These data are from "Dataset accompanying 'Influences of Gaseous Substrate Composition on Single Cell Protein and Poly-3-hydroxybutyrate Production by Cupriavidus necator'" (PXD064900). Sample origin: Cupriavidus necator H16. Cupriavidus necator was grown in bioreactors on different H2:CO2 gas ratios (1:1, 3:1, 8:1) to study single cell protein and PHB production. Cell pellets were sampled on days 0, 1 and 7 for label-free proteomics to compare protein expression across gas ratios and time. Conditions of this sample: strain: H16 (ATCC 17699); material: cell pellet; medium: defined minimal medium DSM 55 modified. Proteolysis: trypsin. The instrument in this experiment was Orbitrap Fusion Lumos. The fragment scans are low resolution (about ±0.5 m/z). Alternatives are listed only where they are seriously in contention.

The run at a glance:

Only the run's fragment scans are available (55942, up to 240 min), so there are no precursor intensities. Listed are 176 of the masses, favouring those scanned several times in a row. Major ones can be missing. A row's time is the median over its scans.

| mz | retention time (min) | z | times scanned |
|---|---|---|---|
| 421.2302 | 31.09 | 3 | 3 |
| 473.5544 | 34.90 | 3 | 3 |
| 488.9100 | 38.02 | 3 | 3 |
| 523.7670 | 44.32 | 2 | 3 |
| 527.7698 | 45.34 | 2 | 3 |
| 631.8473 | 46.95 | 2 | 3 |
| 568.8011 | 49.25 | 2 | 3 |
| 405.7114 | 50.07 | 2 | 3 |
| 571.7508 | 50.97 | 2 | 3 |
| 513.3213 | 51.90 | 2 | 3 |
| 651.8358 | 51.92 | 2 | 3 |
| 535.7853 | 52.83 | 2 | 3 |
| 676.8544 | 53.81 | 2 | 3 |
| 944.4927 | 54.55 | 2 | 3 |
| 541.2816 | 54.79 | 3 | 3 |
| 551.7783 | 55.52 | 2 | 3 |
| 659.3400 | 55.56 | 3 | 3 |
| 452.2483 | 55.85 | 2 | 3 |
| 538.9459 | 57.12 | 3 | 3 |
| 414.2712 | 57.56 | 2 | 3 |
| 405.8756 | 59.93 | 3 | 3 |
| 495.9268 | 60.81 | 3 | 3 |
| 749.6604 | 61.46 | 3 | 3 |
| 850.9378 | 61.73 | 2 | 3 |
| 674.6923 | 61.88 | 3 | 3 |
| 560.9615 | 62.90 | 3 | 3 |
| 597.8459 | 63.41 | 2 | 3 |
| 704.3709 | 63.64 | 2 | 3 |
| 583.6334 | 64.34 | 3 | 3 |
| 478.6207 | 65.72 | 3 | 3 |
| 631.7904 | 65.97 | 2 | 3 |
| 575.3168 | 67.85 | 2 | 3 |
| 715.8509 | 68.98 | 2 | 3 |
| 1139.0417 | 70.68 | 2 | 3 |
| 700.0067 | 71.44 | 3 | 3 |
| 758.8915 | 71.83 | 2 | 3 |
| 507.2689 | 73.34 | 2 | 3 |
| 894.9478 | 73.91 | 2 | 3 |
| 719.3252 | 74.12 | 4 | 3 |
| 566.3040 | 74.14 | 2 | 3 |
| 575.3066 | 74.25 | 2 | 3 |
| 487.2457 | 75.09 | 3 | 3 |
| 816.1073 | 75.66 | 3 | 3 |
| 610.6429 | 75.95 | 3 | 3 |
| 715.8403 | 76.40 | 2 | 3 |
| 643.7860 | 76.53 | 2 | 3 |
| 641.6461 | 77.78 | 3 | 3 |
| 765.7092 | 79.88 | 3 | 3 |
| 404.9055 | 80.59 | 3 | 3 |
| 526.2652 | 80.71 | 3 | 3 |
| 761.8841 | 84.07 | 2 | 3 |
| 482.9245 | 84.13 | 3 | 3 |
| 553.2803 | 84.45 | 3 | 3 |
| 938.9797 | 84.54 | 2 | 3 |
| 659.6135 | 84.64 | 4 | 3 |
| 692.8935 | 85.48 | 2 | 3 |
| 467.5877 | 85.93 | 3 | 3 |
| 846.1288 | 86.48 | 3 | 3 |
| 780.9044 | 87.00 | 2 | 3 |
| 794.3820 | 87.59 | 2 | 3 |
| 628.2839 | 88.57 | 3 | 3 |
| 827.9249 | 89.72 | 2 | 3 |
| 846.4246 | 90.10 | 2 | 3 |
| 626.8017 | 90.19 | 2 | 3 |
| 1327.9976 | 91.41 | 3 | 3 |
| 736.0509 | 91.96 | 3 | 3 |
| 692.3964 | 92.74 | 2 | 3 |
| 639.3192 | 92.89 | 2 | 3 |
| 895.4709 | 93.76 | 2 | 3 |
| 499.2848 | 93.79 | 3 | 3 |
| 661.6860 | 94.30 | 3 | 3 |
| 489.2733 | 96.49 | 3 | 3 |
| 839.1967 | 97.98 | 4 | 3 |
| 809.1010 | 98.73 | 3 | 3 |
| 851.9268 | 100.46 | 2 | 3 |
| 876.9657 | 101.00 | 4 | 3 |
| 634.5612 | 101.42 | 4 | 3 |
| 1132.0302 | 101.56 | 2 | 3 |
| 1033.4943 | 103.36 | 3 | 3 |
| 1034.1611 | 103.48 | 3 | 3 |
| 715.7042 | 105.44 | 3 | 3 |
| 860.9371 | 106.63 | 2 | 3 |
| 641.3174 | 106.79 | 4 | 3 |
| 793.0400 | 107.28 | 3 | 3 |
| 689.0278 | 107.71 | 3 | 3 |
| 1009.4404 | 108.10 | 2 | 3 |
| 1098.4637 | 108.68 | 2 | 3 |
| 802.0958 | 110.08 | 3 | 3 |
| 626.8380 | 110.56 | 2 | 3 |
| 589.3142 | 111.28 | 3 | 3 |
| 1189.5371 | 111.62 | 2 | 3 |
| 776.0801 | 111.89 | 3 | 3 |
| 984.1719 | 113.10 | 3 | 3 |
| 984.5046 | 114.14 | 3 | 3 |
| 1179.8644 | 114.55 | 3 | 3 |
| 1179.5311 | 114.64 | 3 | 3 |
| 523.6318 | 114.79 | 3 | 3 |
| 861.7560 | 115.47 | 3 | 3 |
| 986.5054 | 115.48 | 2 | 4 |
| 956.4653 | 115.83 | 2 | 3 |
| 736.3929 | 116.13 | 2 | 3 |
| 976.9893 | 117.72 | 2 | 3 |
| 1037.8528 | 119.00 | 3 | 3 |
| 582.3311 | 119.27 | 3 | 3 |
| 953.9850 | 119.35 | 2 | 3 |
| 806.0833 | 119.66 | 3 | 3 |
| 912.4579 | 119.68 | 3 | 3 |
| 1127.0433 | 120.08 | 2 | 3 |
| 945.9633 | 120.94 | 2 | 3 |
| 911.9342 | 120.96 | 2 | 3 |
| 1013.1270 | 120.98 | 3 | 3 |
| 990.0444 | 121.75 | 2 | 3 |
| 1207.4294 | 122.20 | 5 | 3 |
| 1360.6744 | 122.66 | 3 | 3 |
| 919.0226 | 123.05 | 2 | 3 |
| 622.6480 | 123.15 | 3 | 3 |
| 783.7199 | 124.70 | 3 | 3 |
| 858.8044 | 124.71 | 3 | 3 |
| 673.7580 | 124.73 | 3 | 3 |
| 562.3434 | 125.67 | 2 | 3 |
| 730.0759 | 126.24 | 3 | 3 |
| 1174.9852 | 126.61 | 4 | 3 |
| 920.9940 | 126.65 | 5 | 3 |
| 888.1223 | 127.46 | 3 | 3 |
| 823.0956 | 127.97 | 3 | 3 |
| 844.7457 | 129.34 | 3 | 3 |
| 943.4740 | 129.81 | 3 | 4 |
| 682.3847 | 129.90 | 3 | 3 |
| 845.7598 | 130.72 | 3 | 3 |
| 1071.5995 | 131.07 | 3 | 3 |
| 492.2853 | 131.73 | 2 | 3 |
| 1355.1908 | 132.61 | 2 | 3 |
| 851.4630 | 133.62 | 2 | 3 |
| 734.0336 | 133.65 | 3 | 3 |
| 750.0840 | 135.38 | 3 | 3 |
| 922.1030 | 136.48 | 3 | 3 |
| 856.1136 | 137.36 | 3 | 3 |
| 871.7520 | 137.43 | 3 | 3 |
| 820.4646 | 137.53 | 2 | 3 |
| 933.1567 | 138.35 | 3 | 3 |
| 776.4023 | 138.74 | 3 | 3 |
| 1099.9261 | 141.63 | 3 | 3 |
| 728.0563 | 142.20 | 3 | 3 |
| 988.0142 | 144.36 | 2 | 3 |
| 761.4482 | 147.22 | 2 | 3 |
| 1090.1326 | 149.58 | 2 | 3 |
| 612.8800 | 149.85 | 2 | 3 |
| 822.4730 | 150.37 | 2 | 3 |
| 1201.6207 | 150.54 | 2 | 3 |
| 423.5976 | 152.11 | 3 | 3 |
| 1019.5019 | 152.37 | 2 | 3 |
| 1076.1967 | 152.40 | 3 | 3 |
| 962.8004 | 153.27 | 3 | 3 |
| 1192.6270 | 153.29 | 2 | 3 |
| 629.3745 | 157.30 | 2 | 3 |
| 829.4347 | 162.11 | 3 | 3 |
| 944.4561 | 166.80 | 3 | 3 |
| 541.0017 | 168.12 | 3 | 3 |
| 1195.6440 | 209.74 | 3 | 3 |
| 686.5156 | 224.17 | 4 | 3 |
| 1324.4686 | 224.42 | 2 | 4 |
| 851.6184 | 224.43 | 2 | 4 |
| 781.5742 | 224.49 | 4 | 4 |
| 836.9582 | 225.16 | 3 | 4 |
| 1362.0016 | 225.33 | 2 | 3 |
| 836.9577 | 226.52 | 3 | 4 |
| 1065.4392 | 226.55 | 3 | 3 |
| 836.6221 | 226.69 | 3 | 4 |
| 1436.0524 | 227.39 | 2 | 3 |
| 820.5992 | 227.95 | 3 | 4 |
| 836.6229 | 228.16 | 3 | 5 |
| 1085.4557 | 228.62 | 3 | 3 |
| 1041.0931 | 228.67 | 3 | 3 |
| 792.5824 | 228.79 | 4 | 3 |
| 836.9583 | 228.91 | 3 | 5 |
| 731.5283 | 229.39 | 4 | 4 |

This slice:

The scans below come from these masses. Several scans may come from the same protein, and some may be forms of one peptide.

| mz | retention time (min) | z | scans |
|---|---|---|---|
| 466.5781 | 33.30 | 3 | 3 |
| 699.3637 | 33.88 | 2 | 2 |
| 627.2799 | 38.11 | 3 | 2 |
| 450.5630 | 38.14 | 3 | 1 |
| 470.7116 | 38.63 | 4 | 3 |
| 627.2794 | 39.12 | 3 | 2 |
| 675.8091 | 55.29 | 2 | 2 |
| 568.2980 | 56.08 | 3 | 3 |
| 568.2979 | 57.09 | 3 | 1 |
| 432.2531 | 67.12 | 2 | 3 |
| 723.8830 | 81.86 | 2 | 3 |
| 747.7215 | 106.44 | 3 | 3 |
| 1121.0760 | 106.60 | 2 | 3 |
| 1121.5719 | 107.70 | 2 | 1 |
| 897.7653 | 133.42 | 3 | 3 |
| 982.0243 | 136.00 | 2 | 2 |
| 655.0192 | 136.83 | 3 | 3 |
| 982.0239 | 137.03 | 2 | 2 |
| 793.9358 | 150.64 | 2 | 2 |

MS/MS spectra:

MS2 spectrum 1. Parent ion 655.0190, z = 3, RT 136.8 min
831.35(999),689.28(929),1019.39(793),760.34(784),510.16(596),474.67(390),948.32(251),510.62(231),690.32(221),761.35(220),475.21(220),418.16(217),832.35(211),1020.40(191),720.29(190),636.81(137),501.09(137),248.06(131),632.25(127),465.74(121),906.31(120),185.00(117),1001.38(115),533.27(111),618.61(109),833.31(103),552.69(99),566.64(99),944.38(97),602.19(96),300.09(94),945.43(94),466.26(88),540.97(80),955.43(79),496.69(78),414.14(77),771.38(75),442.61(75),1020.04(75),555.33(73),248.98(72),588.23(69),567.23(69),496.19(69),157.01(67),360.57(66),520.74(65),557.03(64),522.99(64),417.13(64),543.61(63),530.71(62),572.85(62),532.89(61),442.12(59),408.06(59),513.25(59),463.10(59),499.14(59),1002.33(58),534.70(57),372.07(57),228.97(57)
Peptide candidates: {"M[Oxidation]TKTELIDAIAAGVDGLTK": "99%"}
From: DNA-binding protein HU family (hupB2, Q0K5I0)
Ions assigned: 248.06 y2; 418.16 y4; 533.27 y5; 632.25 y6; 689.28 y7; 760.34 y8; 831.35 y9; 944.38 y10; 720.29 b6; 360.57 b6 2+; 417.13 b7 2+; 948.32 b8; 474.67 b8 2+; 1019.39 b9; 510.16 b9 2+; 602.19 b11 2+; 1001.38 b9-H2O; 690.32 y7 isotope; 761.35 y8 isotope; 832.35 y9 isotope; 1002.33 b9-H2O isotope

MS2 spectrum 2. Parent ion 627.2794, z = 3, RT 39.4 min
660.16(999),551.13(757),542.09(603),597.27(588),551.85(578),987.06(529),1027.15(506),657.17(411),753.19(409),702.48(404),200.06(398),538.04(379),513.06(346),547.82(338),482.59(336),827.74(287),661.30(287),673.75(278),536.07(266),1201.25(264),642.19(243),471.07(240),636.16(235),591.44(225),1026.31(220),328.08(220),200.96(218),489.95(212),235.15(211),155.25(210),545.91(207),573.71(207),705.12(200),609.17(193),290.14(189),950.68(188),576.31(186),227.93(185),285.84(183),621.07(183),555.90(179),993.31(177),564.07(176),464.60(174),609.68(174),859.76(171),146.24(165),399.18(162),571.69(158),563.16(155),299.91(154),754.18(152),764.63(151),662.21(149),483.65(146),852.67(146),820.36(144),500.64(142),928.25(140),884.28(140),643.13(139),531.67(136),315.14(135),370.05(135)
Peptide candidates: {"LDGGKSGM[Oxidation]FSSHPGSEDR": "90%"}
From: Zn-dependent protease with chaperone function (htpX1, Q0K9K3)
Ions assigned: 290.14 y2; 563.16 y5; 660.16 y6; 399.18 y7 2+; 542.09 b11 2+; 642.19 y6-H2O; 597.27 b7-H2O; 489.95 b10-H2O 2+; 315.14 a4; 884.28 y8 or y17 2+; 661.30 y6 isotope

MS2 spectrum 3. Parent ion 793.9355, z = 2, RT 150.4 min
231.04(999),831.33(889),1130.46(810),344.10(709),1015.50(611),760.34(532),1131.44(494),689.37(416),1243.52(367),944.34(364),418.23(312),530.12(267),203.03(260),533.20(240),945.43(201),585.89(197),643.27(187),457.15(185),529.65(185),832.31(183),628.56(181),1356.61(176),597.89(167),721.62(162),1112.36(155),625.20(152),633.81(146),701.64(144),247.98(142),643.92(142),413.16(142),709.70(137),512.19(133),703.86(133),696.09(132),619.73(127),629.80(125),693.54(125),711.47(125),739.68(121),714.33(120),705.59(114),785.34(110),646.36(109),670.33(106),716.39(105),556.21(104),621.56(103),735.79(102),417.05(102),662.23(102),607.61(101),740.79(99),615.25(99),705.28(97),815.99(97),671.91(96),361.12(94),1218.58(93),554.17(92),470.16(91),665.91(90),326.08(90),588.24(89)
Relative to scan 1, this peptide measures about 376.18 Da lighter. The peaks in common include that scan's y2, y4, y5, y7, y8, y9 and y10. Moved by the same mass: scan 1's b6 to 344.10 (b3 here), b9 to 643.27 (b6 here).
Peptide candidates: {"TELIDAIAAGVDGLTK": "99%"}
From: DNA-binding protein HU family (hupB2, Q0K5I0)
Ions assigned: 247.98 y2; 361.12 y3; 418.23 y4; 533.20 y5; 689.37 y7; 760.34 y8; 831.33 y9; 944.34 y10; 1015.50 y11; 1130.46 y12; 1243.52 y13; 1356.61 y14; 231.04 b2; 344.10 b3; 457.15 b4; 643.27 b6; 326.08 b3-H2O; 554.17 b5-H2O; 625.20 b6-H2O; 203.03 a2; 615.25 a6 or y6-NH3; 832.31 y9 isotope; 945.43 y10 isotope; 1131.44 y12 isotope

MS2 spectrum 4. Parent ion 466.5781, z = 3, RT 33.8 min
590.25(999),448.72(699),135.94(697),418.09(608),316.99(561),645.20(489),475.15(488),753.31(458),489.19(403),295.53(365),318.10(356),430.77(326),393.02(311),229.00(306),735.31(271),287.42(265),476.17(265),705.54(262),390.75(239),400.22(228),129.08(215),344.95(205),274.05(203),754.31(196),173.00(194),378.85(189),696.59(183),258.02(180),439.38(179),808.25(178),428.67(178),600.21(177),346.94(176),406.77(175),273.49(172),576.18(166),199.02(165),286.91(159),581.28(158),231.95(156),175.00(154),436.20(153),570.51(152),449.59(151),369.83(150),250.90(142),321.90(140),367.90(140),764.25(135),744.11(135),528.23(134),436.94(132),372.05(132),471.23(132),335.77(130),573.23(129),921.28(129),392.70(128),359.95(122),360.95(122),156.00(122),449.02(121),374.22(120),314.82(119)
Peptide candidates: {"KAM[Oxidation]QVAYTATAAR": "99%"}
From: Zn-dependent protease with chaperone function (htpX1, Q0K9K3)
Ions assigned: 175.00 y1; 316.99 y3; 418.09 y4; 489.19 y5; 590.25 y6; 295.53 y6 2+; 753.31 y7; 600.21 y11 2+; 475.15 b4; 645.20 b6; 808.25 b7; 471.23 y5-H2O; 573.23 y6-NH3; 135.94 Y immonium; 754.31 y7 isotope

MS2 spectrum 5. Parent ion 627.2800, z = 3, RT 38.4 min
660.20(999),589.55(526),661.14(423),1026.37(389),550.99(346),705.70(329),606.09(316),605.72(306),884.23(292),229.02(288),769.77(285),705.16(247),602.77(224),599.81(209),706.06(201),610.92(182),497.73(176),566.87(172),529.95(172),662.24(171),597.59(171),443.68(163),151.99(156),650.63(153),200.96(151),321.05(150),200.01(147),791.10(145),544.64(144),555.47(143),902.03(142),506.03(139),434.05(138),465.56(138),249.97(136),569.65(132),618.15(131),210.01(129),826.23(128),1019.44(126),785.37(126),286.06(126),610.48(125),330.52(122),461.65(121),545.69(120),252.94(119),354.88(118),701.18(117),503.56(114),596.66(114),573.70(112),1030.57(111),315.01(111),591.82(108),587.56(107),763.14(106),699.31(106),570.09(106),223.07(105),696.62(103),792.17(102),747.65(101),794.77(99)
Peptide candidates: {"LDGGKSGM[Oxidation]FSSHPGSEDR": "99%"}
From: Zn-dependent protease with chaperone function (htpX1, Q0K9K3)
Ions assigned: 506.03 y4; 660.20 y6; 884.23 y8; 705.70 y13 2+; 826.23 y16 2+; 589.55 y17 3+; 229.02 b2; 286.06 b3; 610.92 b12 2+; 200.96 a2; 661.14 y6 isotope

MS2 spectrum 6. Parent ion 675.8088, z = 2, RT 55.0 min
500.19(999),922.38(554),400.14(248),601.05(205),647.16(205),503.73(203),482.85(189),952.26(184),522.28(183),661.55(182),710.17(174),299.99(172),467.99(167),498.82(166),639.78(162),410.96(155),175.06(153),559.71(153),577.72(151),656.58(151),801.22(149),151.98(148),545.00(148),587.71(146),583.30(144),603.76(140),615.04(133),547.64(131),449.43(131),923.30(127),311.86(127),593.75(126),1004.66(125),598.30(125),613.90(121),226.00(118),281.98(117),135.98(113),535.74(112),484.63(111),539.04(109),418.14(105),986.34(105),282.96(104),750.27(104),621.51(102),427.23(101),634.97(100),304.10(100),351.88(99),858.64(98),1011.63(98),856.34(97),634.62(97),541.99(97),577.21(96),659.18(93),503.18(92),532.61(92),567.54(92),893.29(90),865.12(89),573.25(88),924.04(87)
Peptide candidates: {"ENGQGM[Oxidation]AFPVER": "99%"}
From: ClpXP protease specificity-enhancing factor (sspB, Q0K6A9)
Ions assigned: 175.06 y1; 304.10 y2; 500.19 y4; 647.16 y5; 922.38 y8; 226.00 b2-H2O; 410.96 b4-H2O; 467.99 b5-H2O; 923.30 y8 isotope

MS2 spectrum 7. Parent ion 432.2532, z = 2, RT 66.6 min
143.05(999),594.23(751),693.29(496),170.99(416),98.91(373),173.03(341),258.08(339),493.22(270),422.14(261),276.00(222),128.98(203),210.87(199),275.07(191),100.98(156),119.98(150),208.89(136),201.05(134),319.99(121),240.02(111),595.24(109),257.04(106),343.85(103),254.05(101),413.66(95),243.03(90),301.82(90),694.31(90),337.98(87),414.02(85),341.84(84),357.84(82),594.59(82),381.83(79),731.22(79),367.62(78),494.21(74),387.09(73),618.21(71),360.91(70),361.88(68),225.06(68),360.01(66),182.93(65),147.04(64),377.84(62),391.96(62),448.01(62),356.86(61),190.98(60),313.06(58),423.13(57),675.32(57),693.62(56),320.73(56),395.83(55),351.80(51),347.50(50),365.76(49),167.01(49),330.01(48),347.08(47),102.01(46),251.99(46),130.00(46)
Peptide candidates: {"GLVTAFQK": "99%"}
From: Zn-dependent protease with chaperone function (htpX1, Q0K9K3)
Ions assigned: 147.04 y1; 275.07 y2; 422.14 y3; 493.22 y4; 594.23 y5; 693.29 y6; 347.08 y6 2+; 170.99 b2; 128.98 y1-H2O; 257.04 y2-H2O; 258.08 y2-NH3; 675.32 y6-H2O; 251.99 b3-H2O; 143.05 a2; 119.98 F immonium; 494.21 y4 isotope

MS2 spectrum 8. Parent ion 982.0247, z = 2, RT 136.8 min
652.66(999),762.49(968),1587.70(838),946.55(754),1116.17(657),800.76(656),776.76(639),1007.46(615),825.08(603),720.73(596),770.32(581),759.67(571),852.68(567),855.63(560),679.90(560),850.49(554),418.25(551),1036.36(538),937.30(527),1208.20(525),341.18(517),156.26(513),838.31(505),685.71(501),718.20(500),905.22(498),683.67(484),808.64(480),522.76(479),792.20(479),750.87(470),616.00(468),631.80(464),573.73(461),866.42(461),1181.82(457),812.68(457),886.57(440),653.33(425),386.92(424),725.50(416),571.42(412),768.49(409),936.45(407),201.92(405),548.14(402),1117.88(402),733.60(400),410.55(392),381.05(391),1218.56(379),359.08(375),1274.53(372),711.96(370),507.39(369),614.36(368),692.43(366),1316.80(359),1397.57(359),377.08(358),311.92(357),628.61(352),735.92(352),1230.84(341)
Peptide candidates: {"M[Oxidation]TKTELIDAIAAGVDGLTK": "60%"}
From: DNA-binding protein HU family (hupB2, Q0K5I0), if the peptide is right
Ions assigned: 418.25 y4; 377.08 b3; 1274.53 b12; 359.08 b3-H2O

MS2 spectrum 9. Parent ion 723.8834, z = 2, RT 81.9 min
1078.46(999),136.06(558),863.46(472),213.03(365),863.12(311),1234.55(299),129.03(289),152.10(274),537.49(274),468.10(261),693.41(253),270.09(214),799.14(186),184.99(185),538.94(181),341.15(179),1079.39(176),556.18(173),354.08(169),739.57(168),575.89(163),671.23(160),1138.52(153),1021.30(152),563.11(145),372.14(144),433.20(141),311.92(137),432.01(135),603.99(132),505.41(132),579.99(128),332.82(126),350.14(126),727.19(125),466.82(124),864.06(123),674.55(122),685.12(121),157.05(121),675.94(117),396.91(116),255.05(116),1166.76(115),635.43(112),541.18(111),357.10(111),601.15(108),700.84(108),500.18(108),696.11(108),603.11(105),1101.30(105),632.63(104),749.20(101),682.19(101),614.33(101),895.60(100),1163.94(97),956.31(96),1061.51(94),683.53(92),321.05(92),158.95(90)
Peptide candidates: {"IVGVGSAPADFTANK": "99%"}
From: Dihydroorotase (pyrX, Q0K7N3)
Ions assigned: 433.20 y4; 863.46 y8; 1021.30 y10; 1078.46 y11; 1234.55 y13; 213.03 b2; 270.09 b3; 129.03 y1-H2O; 184.99 a2; 341.15 a4; 1079.39 y11 isotope

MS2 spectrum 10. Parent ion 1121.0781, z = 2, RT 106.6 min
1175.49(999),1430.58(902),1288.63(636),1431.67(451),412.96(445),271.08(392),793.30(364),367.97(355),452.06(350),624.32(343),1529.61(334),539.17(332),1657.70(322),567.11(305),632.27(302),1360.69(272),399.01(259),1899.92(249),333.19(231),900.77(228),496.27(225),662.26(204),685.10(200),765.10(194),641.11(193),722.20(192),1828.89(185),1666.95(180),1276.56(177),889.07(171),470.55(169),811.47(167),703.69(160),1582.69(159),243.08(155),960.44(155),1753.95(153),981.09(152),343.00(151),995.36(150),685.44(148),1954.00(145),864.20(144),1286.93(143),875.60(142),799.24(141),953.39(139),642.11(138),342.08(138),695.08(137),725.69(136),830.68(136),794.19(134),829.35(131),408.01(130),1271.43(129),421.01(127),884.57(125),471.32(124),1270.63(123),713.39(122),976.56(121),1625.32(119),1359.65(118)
Peptide candidates: {"GAAAAAGNGAVAALSQSQLGELGEK": "99%"}
From: Zn-dependent protease with chaperone function (htpX1, Q0K9K3)
Ions assigned: 333.19 y3; 632.27 y6; 960.44 y9; 1175.49 y11; 1288.63 y12; 1359.65 y13; 1430.58 y14; 1529.61 y15; 1657.70 y17; 829.35 y17 2+; 1828.89 y19; 1899.92 y20; 271.08 b4; 342.08 b5; 412.96 b6; 641.11 b9; 811.47 b11; 953.39 b13; 1666.95 b20; 1270.63 y12-H2O; 1582.69 y16-H2O; 452.06 b7-H2O; 567.11 b8-NH3; 624.32 b9-NH3; 695.08 b10-NH3; 793.30 b11-H2O; 864.20 b12-H2O; 243.08 a4; 1431.67 y14 isotope

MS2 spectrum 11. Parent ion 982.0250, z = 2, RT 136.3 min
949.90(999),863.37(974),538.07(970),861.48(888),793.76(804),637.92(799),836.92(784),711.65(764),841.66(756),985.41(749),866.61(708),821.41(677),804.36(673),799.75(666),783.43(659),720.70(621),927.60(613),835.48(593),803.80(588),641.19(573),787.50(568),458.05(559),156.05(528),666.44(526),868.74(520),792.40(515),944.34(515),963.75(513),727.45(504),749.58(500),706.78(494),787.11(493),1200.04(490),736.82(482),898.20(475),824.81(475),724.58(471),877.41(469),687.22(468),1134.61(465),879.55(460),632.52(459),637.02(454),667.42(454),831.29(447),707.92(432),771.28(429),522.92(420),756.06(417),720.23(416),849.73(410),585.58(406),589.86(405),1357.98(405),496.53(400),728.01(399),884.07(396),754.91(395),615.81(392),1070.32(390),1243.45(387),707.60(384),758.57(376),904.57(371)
Same neutral mass as scan 1, in a different charge state. Recurring here: that scan's b6, y6, y9 and y10.
Peptide candidates: {"M[Oxidation]TKTELIDAIAAGVDGLTK": "90%"}
From: DNA-binding protein HU family (hupB2, Q0K5I0)
Ions assigned: 632.52 y6; 831.29 y9; 944.34 y10; 1243.45 y13; 720.23 b6

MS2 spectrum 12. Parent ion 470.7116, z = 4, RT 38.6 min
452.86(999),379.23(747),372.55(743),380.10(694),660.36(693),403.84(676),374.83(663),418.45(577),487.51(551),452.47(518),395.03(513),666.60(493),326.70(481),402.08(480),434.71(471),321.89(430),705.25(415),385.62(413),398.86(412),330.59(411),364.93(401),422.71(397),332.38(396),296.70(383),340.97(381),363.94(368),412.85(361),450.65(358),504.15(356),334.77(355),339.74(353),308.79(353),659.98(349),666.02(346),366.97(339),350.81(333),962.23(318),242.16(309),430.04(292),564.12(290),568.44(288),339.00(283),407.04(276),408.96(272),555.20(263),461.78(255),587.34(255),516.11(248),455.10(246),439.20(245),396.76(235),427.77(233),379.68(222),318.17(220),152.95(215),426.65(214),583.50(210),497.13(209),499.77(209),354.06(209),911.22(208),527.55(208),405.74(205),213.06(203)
Peptide candidates: {"LDGGKSGM[Oxidation]FSSHPGSEDR": "90%"}
From: Zn-dependent protease with chaperone function (htpX1, Q0K9K3)
Ions assigned: 660.36 y6; 422.71 y11 3+; 705.25 y13 2+; 455.10 b9 2+; 587.34 a7

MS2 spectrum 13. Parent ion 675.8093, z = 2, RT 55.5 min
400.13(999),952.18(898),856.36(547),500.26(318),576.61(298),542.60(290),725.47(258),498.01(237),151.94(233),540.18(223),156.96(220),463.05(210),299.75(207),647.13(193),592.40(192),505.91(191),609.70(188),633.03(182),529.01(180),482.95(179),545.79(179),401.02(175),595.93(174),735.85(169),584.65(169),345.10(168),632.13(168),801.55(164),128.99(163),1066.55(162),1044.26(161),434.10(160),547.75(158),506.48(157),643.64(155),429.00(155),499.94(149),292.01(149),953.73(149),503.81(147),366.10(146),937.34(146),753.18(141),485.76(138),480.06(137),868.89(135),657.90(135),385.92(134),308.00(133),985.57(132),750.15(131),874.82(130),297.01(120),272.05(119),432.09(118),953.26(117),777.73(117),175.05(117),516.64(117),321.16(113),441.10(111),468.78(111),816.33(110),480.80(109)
The same precursor as scan 6. The peaks in common include scan 6's y1, y4 and y5.
Peptide candidates: {"ENGQGM[Oxidation]AFPVER": "90%"}
From: ClpXP protease specificity-enhancing factor (sspB, Q0K6A9)
Ions assigned: 175.05 y1; 500.26 y4; 647.13 y5; 429.00 b4; 633.03 b6; 156.96 y1-H2O

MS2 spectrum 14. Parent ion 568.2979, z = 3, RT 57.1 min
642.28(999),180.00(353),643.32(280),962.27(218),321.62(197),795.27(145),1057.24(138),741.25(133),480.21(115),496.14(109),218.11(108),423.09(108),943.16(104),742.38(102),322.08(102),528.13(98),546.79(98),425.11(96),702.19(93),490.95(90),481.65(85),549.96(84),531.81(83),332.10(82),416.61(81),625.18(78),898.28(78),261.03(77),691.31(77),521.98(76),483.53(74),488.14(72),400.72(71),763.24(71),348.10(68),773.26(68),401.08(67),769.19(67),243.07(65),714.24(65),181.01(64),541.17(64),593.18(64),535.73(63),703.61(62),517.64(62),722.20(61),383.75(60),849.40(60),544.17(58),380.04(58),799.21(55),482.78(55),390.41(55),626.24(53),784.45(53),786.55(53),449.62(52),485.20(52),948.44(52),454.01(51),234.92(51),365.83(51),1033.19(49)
Peptide candidates: {"IM[Oxidation]SGLKNSDVPNVNAK": "99%"}
From: Zn-dependent protease with chaperone function (htpX1, Q0K9K3)
Ions assigned: 218.11 y2; 332.10 y3; 642.28 y6; 321.62 y6 2+; 741.25 y7; 943.16 y9; 1057.24 y10; 593.18 y11 2+; 795.27 y15 2+; 261.03 b2; 348.10 b3; 962.27 b9; 528.13 y5-NH3; 625.18 y6-NH3; 481.65 b9 2+ or y14 3+; 643.32 y6 isotope

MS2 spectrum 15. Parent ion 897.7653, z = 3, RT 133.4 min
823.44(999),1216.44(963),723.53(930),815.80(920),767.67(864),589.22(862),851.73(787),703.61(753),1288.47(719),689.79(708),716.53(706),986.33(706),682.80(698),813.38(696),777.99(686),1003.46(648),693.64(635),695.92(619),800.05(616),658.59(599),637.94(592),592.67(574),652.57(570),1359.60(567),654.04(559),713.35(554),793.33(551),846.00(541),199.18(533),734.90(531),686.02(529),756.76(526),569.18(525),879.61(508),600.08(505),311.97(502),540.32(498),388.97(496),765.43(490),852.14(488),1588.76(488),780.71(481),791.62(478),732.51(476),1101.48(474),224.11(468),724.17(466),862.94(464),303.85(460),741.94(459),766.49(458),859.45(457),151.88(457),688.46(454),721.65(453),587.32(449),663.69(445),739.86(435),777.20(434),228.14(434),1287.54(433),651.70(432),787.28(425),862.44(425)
Peptide candidates: {"LINAQFSQSQESAADDYSFDLLTK": "90%"}
From: Zn-dependent protease with chaperone function (htpX1, Q0K9K3)
Ions assigned: 589.22 y5; 823.44 y7; 986.33 y8; 1101.48 y9; 1216.44 y10; 1287.54 y11; 723.53 y13 2+; 851.73 y15 2+; 540.32 b5; 199.18 a2

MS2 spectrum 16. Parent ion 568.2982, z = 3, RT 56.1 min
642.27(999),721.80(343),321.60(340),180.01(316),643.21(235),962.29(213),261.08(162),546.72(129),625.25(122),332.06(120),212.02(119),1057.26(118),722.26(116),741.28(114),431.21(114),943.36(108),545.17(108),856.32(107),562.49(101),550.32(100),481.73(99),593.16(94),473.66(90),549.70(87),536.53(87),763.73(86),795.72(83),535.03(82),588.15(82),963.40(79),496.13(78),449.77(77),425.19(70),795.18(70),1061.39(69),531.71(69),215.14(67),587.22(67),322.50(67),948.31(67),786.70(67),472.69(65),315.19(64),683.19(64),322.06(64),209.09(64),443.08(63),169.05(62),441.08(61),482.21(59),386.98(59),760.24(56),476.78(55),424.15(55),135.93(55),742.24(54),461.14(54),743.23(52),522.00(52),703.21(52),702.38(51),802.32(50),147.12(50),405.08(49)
The same precursor as scan 14. Recurring here: scan 14's y3, y6, y6 2+, y7, y9, y10, y11 2+ and y15 2+.
Peptide candidates: {"IM[Oxidation]SGLKNSDVPNVNAK": "99%"}
From: Zn-dependent protease with chaperone function (htpX1, Q0K9K3)
Ions assigned: 147.12 y1; 332.06 y3; 431.21 y4; 545.17 y5; 642.27 y6; 321.60 y6 2+; 741.28 y7; 856.32 y8; 943.36 y9; 1057.26 y10; 593.16 y11 2+; 721.80 y14 2+; 795.72 y15 2+; 261.08 b2; 405.08 b4; 760.24 b7; 424.15 b8 2+; 962.29 b9; 1061.39 b10; 625.25 y6-NH3; 386.98 b4-H2O; 481.73 b9 2+ or y14 3+; 562.49 prec-H2O 3+; 643.21 y6 isotope; 963.40 b9 isotope

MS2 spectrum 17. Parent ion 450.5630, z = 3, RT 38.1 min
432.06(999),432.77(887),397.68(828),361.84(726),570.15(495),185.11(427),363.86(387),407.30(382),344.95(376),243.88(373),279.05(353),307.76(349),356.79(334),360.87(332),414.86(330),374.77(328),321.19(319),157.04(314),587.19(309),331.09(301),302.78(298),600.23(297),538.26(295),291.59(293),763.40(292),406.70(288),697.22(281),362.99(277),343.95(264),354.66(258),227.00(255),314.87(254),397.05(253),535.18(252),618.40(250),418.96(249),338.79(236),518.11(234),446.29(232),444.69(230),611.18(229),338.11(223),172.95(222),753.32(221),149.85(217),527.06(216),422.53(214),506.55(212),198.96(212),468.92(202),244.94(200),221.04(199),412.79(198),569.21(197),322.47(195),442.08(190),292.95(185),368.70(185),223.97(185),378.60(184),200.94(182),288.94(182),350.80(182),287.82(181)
Peptide candidates: not identified

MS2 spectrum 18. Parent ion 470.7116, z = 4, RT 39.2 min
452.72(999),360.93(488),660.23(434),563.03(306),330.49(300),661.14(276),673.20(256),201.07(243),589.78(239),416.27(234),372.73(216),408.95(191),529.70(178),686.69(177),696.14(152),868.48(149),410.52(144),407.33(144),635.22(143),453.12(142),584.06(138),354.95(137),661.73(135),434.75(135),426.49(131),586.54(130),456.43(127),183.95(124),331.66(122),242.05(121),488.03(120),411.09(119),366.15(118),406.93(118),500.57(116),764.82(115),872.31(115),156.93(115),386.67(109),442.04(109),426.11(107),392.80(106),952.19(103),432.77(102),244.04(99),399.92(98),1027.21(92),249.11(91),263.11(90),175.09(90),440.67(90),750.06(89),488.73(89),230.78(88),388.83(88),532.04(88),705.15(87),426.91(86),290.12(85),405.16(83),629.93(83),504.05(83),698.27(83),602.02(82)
The same neutral mass as scan 2, at another charge and at about the same time. Shared peaks include that scan's y2, y5 and y6.
Peptide candidates: {"LDGGKSGM[Oxidation]FSSHPGSEDR": "99%"}
From: Zn-dependent protease with chaperone function (htpX1, Q0K9K3)
Ions assigned: 175.09 y1; 290.12 y2; 563.03 y5; 660.23 y6; 330.49 y6 2+; 661.73 y12 2+

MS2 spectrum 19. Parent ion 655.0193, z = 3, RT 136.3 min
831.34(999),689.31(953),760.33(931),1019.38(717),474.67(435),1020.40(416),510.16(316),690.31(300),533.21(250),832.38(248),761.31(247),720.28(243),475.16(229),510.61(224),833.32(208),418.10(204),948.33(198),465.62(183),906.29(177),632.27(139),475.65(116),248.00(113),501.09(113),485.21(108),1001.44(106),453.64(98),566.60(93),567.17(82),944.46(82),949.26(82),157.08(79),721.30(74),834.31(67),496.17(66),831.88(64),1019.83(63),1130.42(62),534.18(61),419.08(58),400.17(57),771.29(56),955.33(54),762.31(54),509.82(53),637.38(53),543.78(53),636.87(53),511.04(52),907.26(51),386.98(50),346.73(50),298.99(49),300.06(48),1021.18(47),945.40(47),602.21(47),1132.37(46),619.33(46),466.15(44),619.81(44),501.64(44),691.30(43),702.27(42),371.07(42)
Same neutral mass as scan 11, in a different charge state and at about the same time. The peaks in common include that scan's b6, y6, y9 and y10.
Peptide candidates: {"M[Oxidation]TKTELIDAIAAGVDGLTK": "99%"}
From: DNA-binding protein HU family (hupB2, Q0K5I0)
Ions assigned: 248.00 y2; 418.10 y4; 533.21 y5; 632.27 y6; 689.31 y7; 760.33 y8; 831.34 y9; 944.46 y10; 1130.42 y12; 720.28 b6; 948.33 b8; 474.67 b8 2+; 1019.38 b9; 510.16 b9 2+; 1132.37 b10; 567.17 b10 2+; 602.21 b11 2+; 400.17 y4-H2O; 702.27 b6-H2O; 1001.44 b9-H2O; 501.09 b9-H2O 2+; 419.08 y4 isotope; 534.18 y5 isotope; 690.31 y7 isotope; 721.30 b6 isotope; 761.31 y8 isotope; 945.40 y10 isotope; 949.26 b8 isotope

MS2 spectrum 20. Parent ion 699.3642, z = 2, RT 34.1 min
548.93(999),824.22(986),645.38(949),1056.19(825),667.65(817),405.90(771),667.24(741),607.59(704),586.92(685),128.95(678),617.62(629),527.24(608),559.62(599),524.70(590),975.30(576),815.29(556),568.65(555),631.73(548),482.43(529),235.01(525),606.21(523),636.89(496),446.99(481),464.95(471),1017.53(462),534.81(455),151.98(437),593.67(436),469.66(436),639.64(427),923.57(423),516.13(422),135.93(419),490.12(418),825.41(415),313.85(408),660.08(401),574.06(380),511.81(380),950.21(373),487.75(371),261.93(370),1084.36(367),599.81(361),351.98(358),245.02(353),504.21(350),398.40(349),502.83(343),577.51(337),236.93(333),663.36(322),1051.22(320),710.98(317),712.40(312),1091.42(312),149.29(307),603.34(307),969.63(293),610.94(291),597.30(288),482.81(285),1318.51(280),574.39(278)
Peptide candidates: {"KAM[Oxidation]QVAYTATAAR": "90%"}
From: Zn-dependent protease with chaperone function (htpX1, Q0K9K3)
Ions assigned: 824.22 y8; 923.57 y9; 599.81 y11 2+; 574.39 b5; 645.38 b6; 135.93 Y immonium; 825.41 y8 isotope

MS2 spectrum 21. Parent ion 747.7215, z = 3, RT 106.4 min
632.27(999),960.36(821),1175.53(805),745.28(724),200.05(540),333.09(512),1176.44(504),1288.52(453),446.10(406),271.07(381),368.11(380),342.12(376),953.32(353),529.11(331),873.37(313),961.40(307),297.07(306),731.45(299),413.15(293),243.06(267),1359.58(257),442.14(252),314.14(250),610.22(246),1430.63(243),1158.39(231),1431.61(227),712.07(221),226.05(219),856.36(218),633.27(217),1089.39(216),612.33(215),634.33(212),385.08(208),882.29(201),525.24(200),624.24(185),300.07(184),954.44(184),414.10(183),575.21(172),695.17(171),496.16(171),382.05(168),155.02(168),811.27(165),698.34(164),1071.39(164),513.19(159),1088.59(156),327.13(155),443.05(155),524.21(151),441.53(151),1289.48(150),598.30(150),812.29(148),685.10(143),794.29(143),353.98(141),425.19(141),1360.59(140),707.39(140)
Same neutral mass as scan 10, at another charge and at about the same time. The peaks in common include that scan's b13, y3, y6, y9, y11, y12, y13 and y14.
Peptide candidates: {"GAAAAAGNGAVAALSQSQLGELGEK": "99%"}
From: Zn-dependent protease with chaperone function (htpX1, Q0K9K3)
Ions assigned: 333.09 y3; 446.10 y4; 575.21 y5; 632.27 y6; 745.28 y7; 873.37 y8; 960.36 y9; 1088.59 y10; 1175.53 y11; 1288.52 y12; 1359.58 y13; 1430.63 y14; 200.05 b3; 271.07 b4; 342.12 b5; 413.15 b6; 811.27 b11; 882.29 b12; 441.53 b12 2+; 953.32 b13; 685.10 b17 2+; 856.36 y8-NH3; 1071.39 y10-NH3; 624.24 b9-NH3; 695.17 b10-NH3; 794.29 b11-NH3; 243.06 a4; 314.14 a5; 633.27 y6 isotope; 954.44 b13 isotope; 961.40 y9 isotope; 1176.44 y11 isotope; 1289.48 y12 isotope; 1360.59 y13 isotope; 1431.61 y14 isotope

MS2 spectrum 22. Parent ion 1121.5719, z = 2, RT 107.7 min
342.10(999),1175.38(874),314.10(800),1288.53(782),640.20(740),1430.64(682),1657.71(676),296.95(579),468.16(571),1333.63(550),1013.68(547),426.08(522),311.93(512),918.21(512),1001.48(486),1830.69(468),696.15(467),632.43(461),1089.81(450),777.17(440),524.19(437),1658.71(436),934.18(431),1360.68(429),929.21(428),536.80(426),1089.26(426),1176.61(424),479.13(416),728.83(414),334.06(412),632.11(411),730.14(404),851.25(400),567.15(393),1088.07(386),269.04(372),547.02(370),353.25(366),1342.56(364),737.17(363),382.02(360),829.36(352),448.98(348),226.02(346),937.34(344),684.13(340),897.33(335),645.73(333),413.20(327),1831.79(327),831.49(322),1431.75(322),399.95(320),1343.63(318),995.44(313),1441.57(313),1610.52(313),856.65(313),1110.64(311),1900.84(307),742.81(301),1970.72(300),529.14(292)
Peptide candidates: {"GAAAAAGN[Deamidated]GAVAALSQSQLGELGEK": "30%"}
From: Zn-dependent protease with chaperone function (htpX1, Q0K9K3), if the peptide is right
Ions assigned: 632.11 y6; 1175.38 y11; 1288.53 y12; 1430.64 y14; 1657.71 y17; 829.36 y17 2+; 1900.84 y20; 342.10 b5; 413.20 b6; 567.15 b8-H2O; 696.15 b10-NH3; 314.10 a5; 1431.75 y14 isotope; 1658.71 y17 isotope

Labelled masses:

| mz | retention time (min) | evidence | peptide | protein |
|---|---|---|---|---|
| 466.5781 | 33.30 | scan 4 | KAM[Oxidation]QVAYTATAAR | htpX1 |
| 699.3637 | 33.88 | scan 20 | KAM[Oxidation]QVAYTATAAR | htpX1 |
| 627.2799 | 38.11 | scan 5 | LDGGKSGM[Oxidation]FSSHPGSEDR | htpX1 |
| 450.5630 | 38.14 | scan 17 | unassigned | - |
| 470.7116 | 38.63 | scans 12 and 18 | LDGGKSGM[Oxidation]FSSHPGSEDR | htpX1 |
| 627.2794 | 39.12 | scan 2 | LDGGKSGM[Oxidation]FSSHPGSEDR | htpX1 |
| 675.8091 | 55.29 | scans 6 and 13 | ENGQGM[Oxidation]AFPVER | sspB |
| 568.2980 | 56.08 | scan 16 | IM[Oxidation]SGLKNSDVPNVNAK | htpX1 |
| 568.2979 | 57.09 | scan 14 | IM[Oxidation]SGLKNSDVPNVNAK | htpX1 |
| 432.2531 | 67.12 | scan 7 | GLVTAFQK | htpX1 |
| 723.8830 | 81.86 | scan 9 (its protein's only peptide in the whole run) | IVGVGSAPADFTANK | pyrX (rests on one peptide) |
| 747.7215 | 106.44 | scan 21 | GAAAAAGNGAVAALSQSQLGELGEK | htpX1 |
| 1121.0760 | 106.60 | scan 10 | GAAAAAGNGAVAALSQSQLGELGEK | htpX1 |
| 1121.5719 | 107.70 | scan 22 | GAAAAAGN[Deamidated]GAVAALSQSQLGELGEK (only a guess) | htpX1, if the peptide is right |
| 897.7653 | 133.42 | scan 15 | LINAQFSQSQESAADDYSFDLLTK | htpX1 |
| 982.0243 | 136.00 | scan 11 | M[Oxidation]TKTELIDAIAAGVDGLTK | hupB2 |
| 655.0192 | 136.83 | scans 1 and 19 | M[Oxidation]TKTELIDAIAAGVDGLTK | hupB2 |
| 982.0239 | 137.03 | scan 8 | M[Oxidation]TKTELIDAIAAGVDGLTK (uncertain) | hupB2, if the peptide is right |
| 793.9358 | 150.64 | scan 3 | TELIDAIAAGVDGLTK | hupB2 |

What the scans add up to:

- Scans 1, 3, 11 and 19: 2 peptides of DNA-binding protein HU family (hupB2, Q0K5I0). These scans cover residues 1-19 of its 92 residues. Scan 8 may belong here too.
- Scans 2, 4, 5, 7, 10, 12, 14, 15, 16, 18, 20 and 21: 6 peptides of Zn-dependent protease with chaperone function (htpX1, Q0K9K3). These scans cover residues 97-112, 162-223, 230-237 and 241-258 of its 270 residues. Scan 22 may belong here too.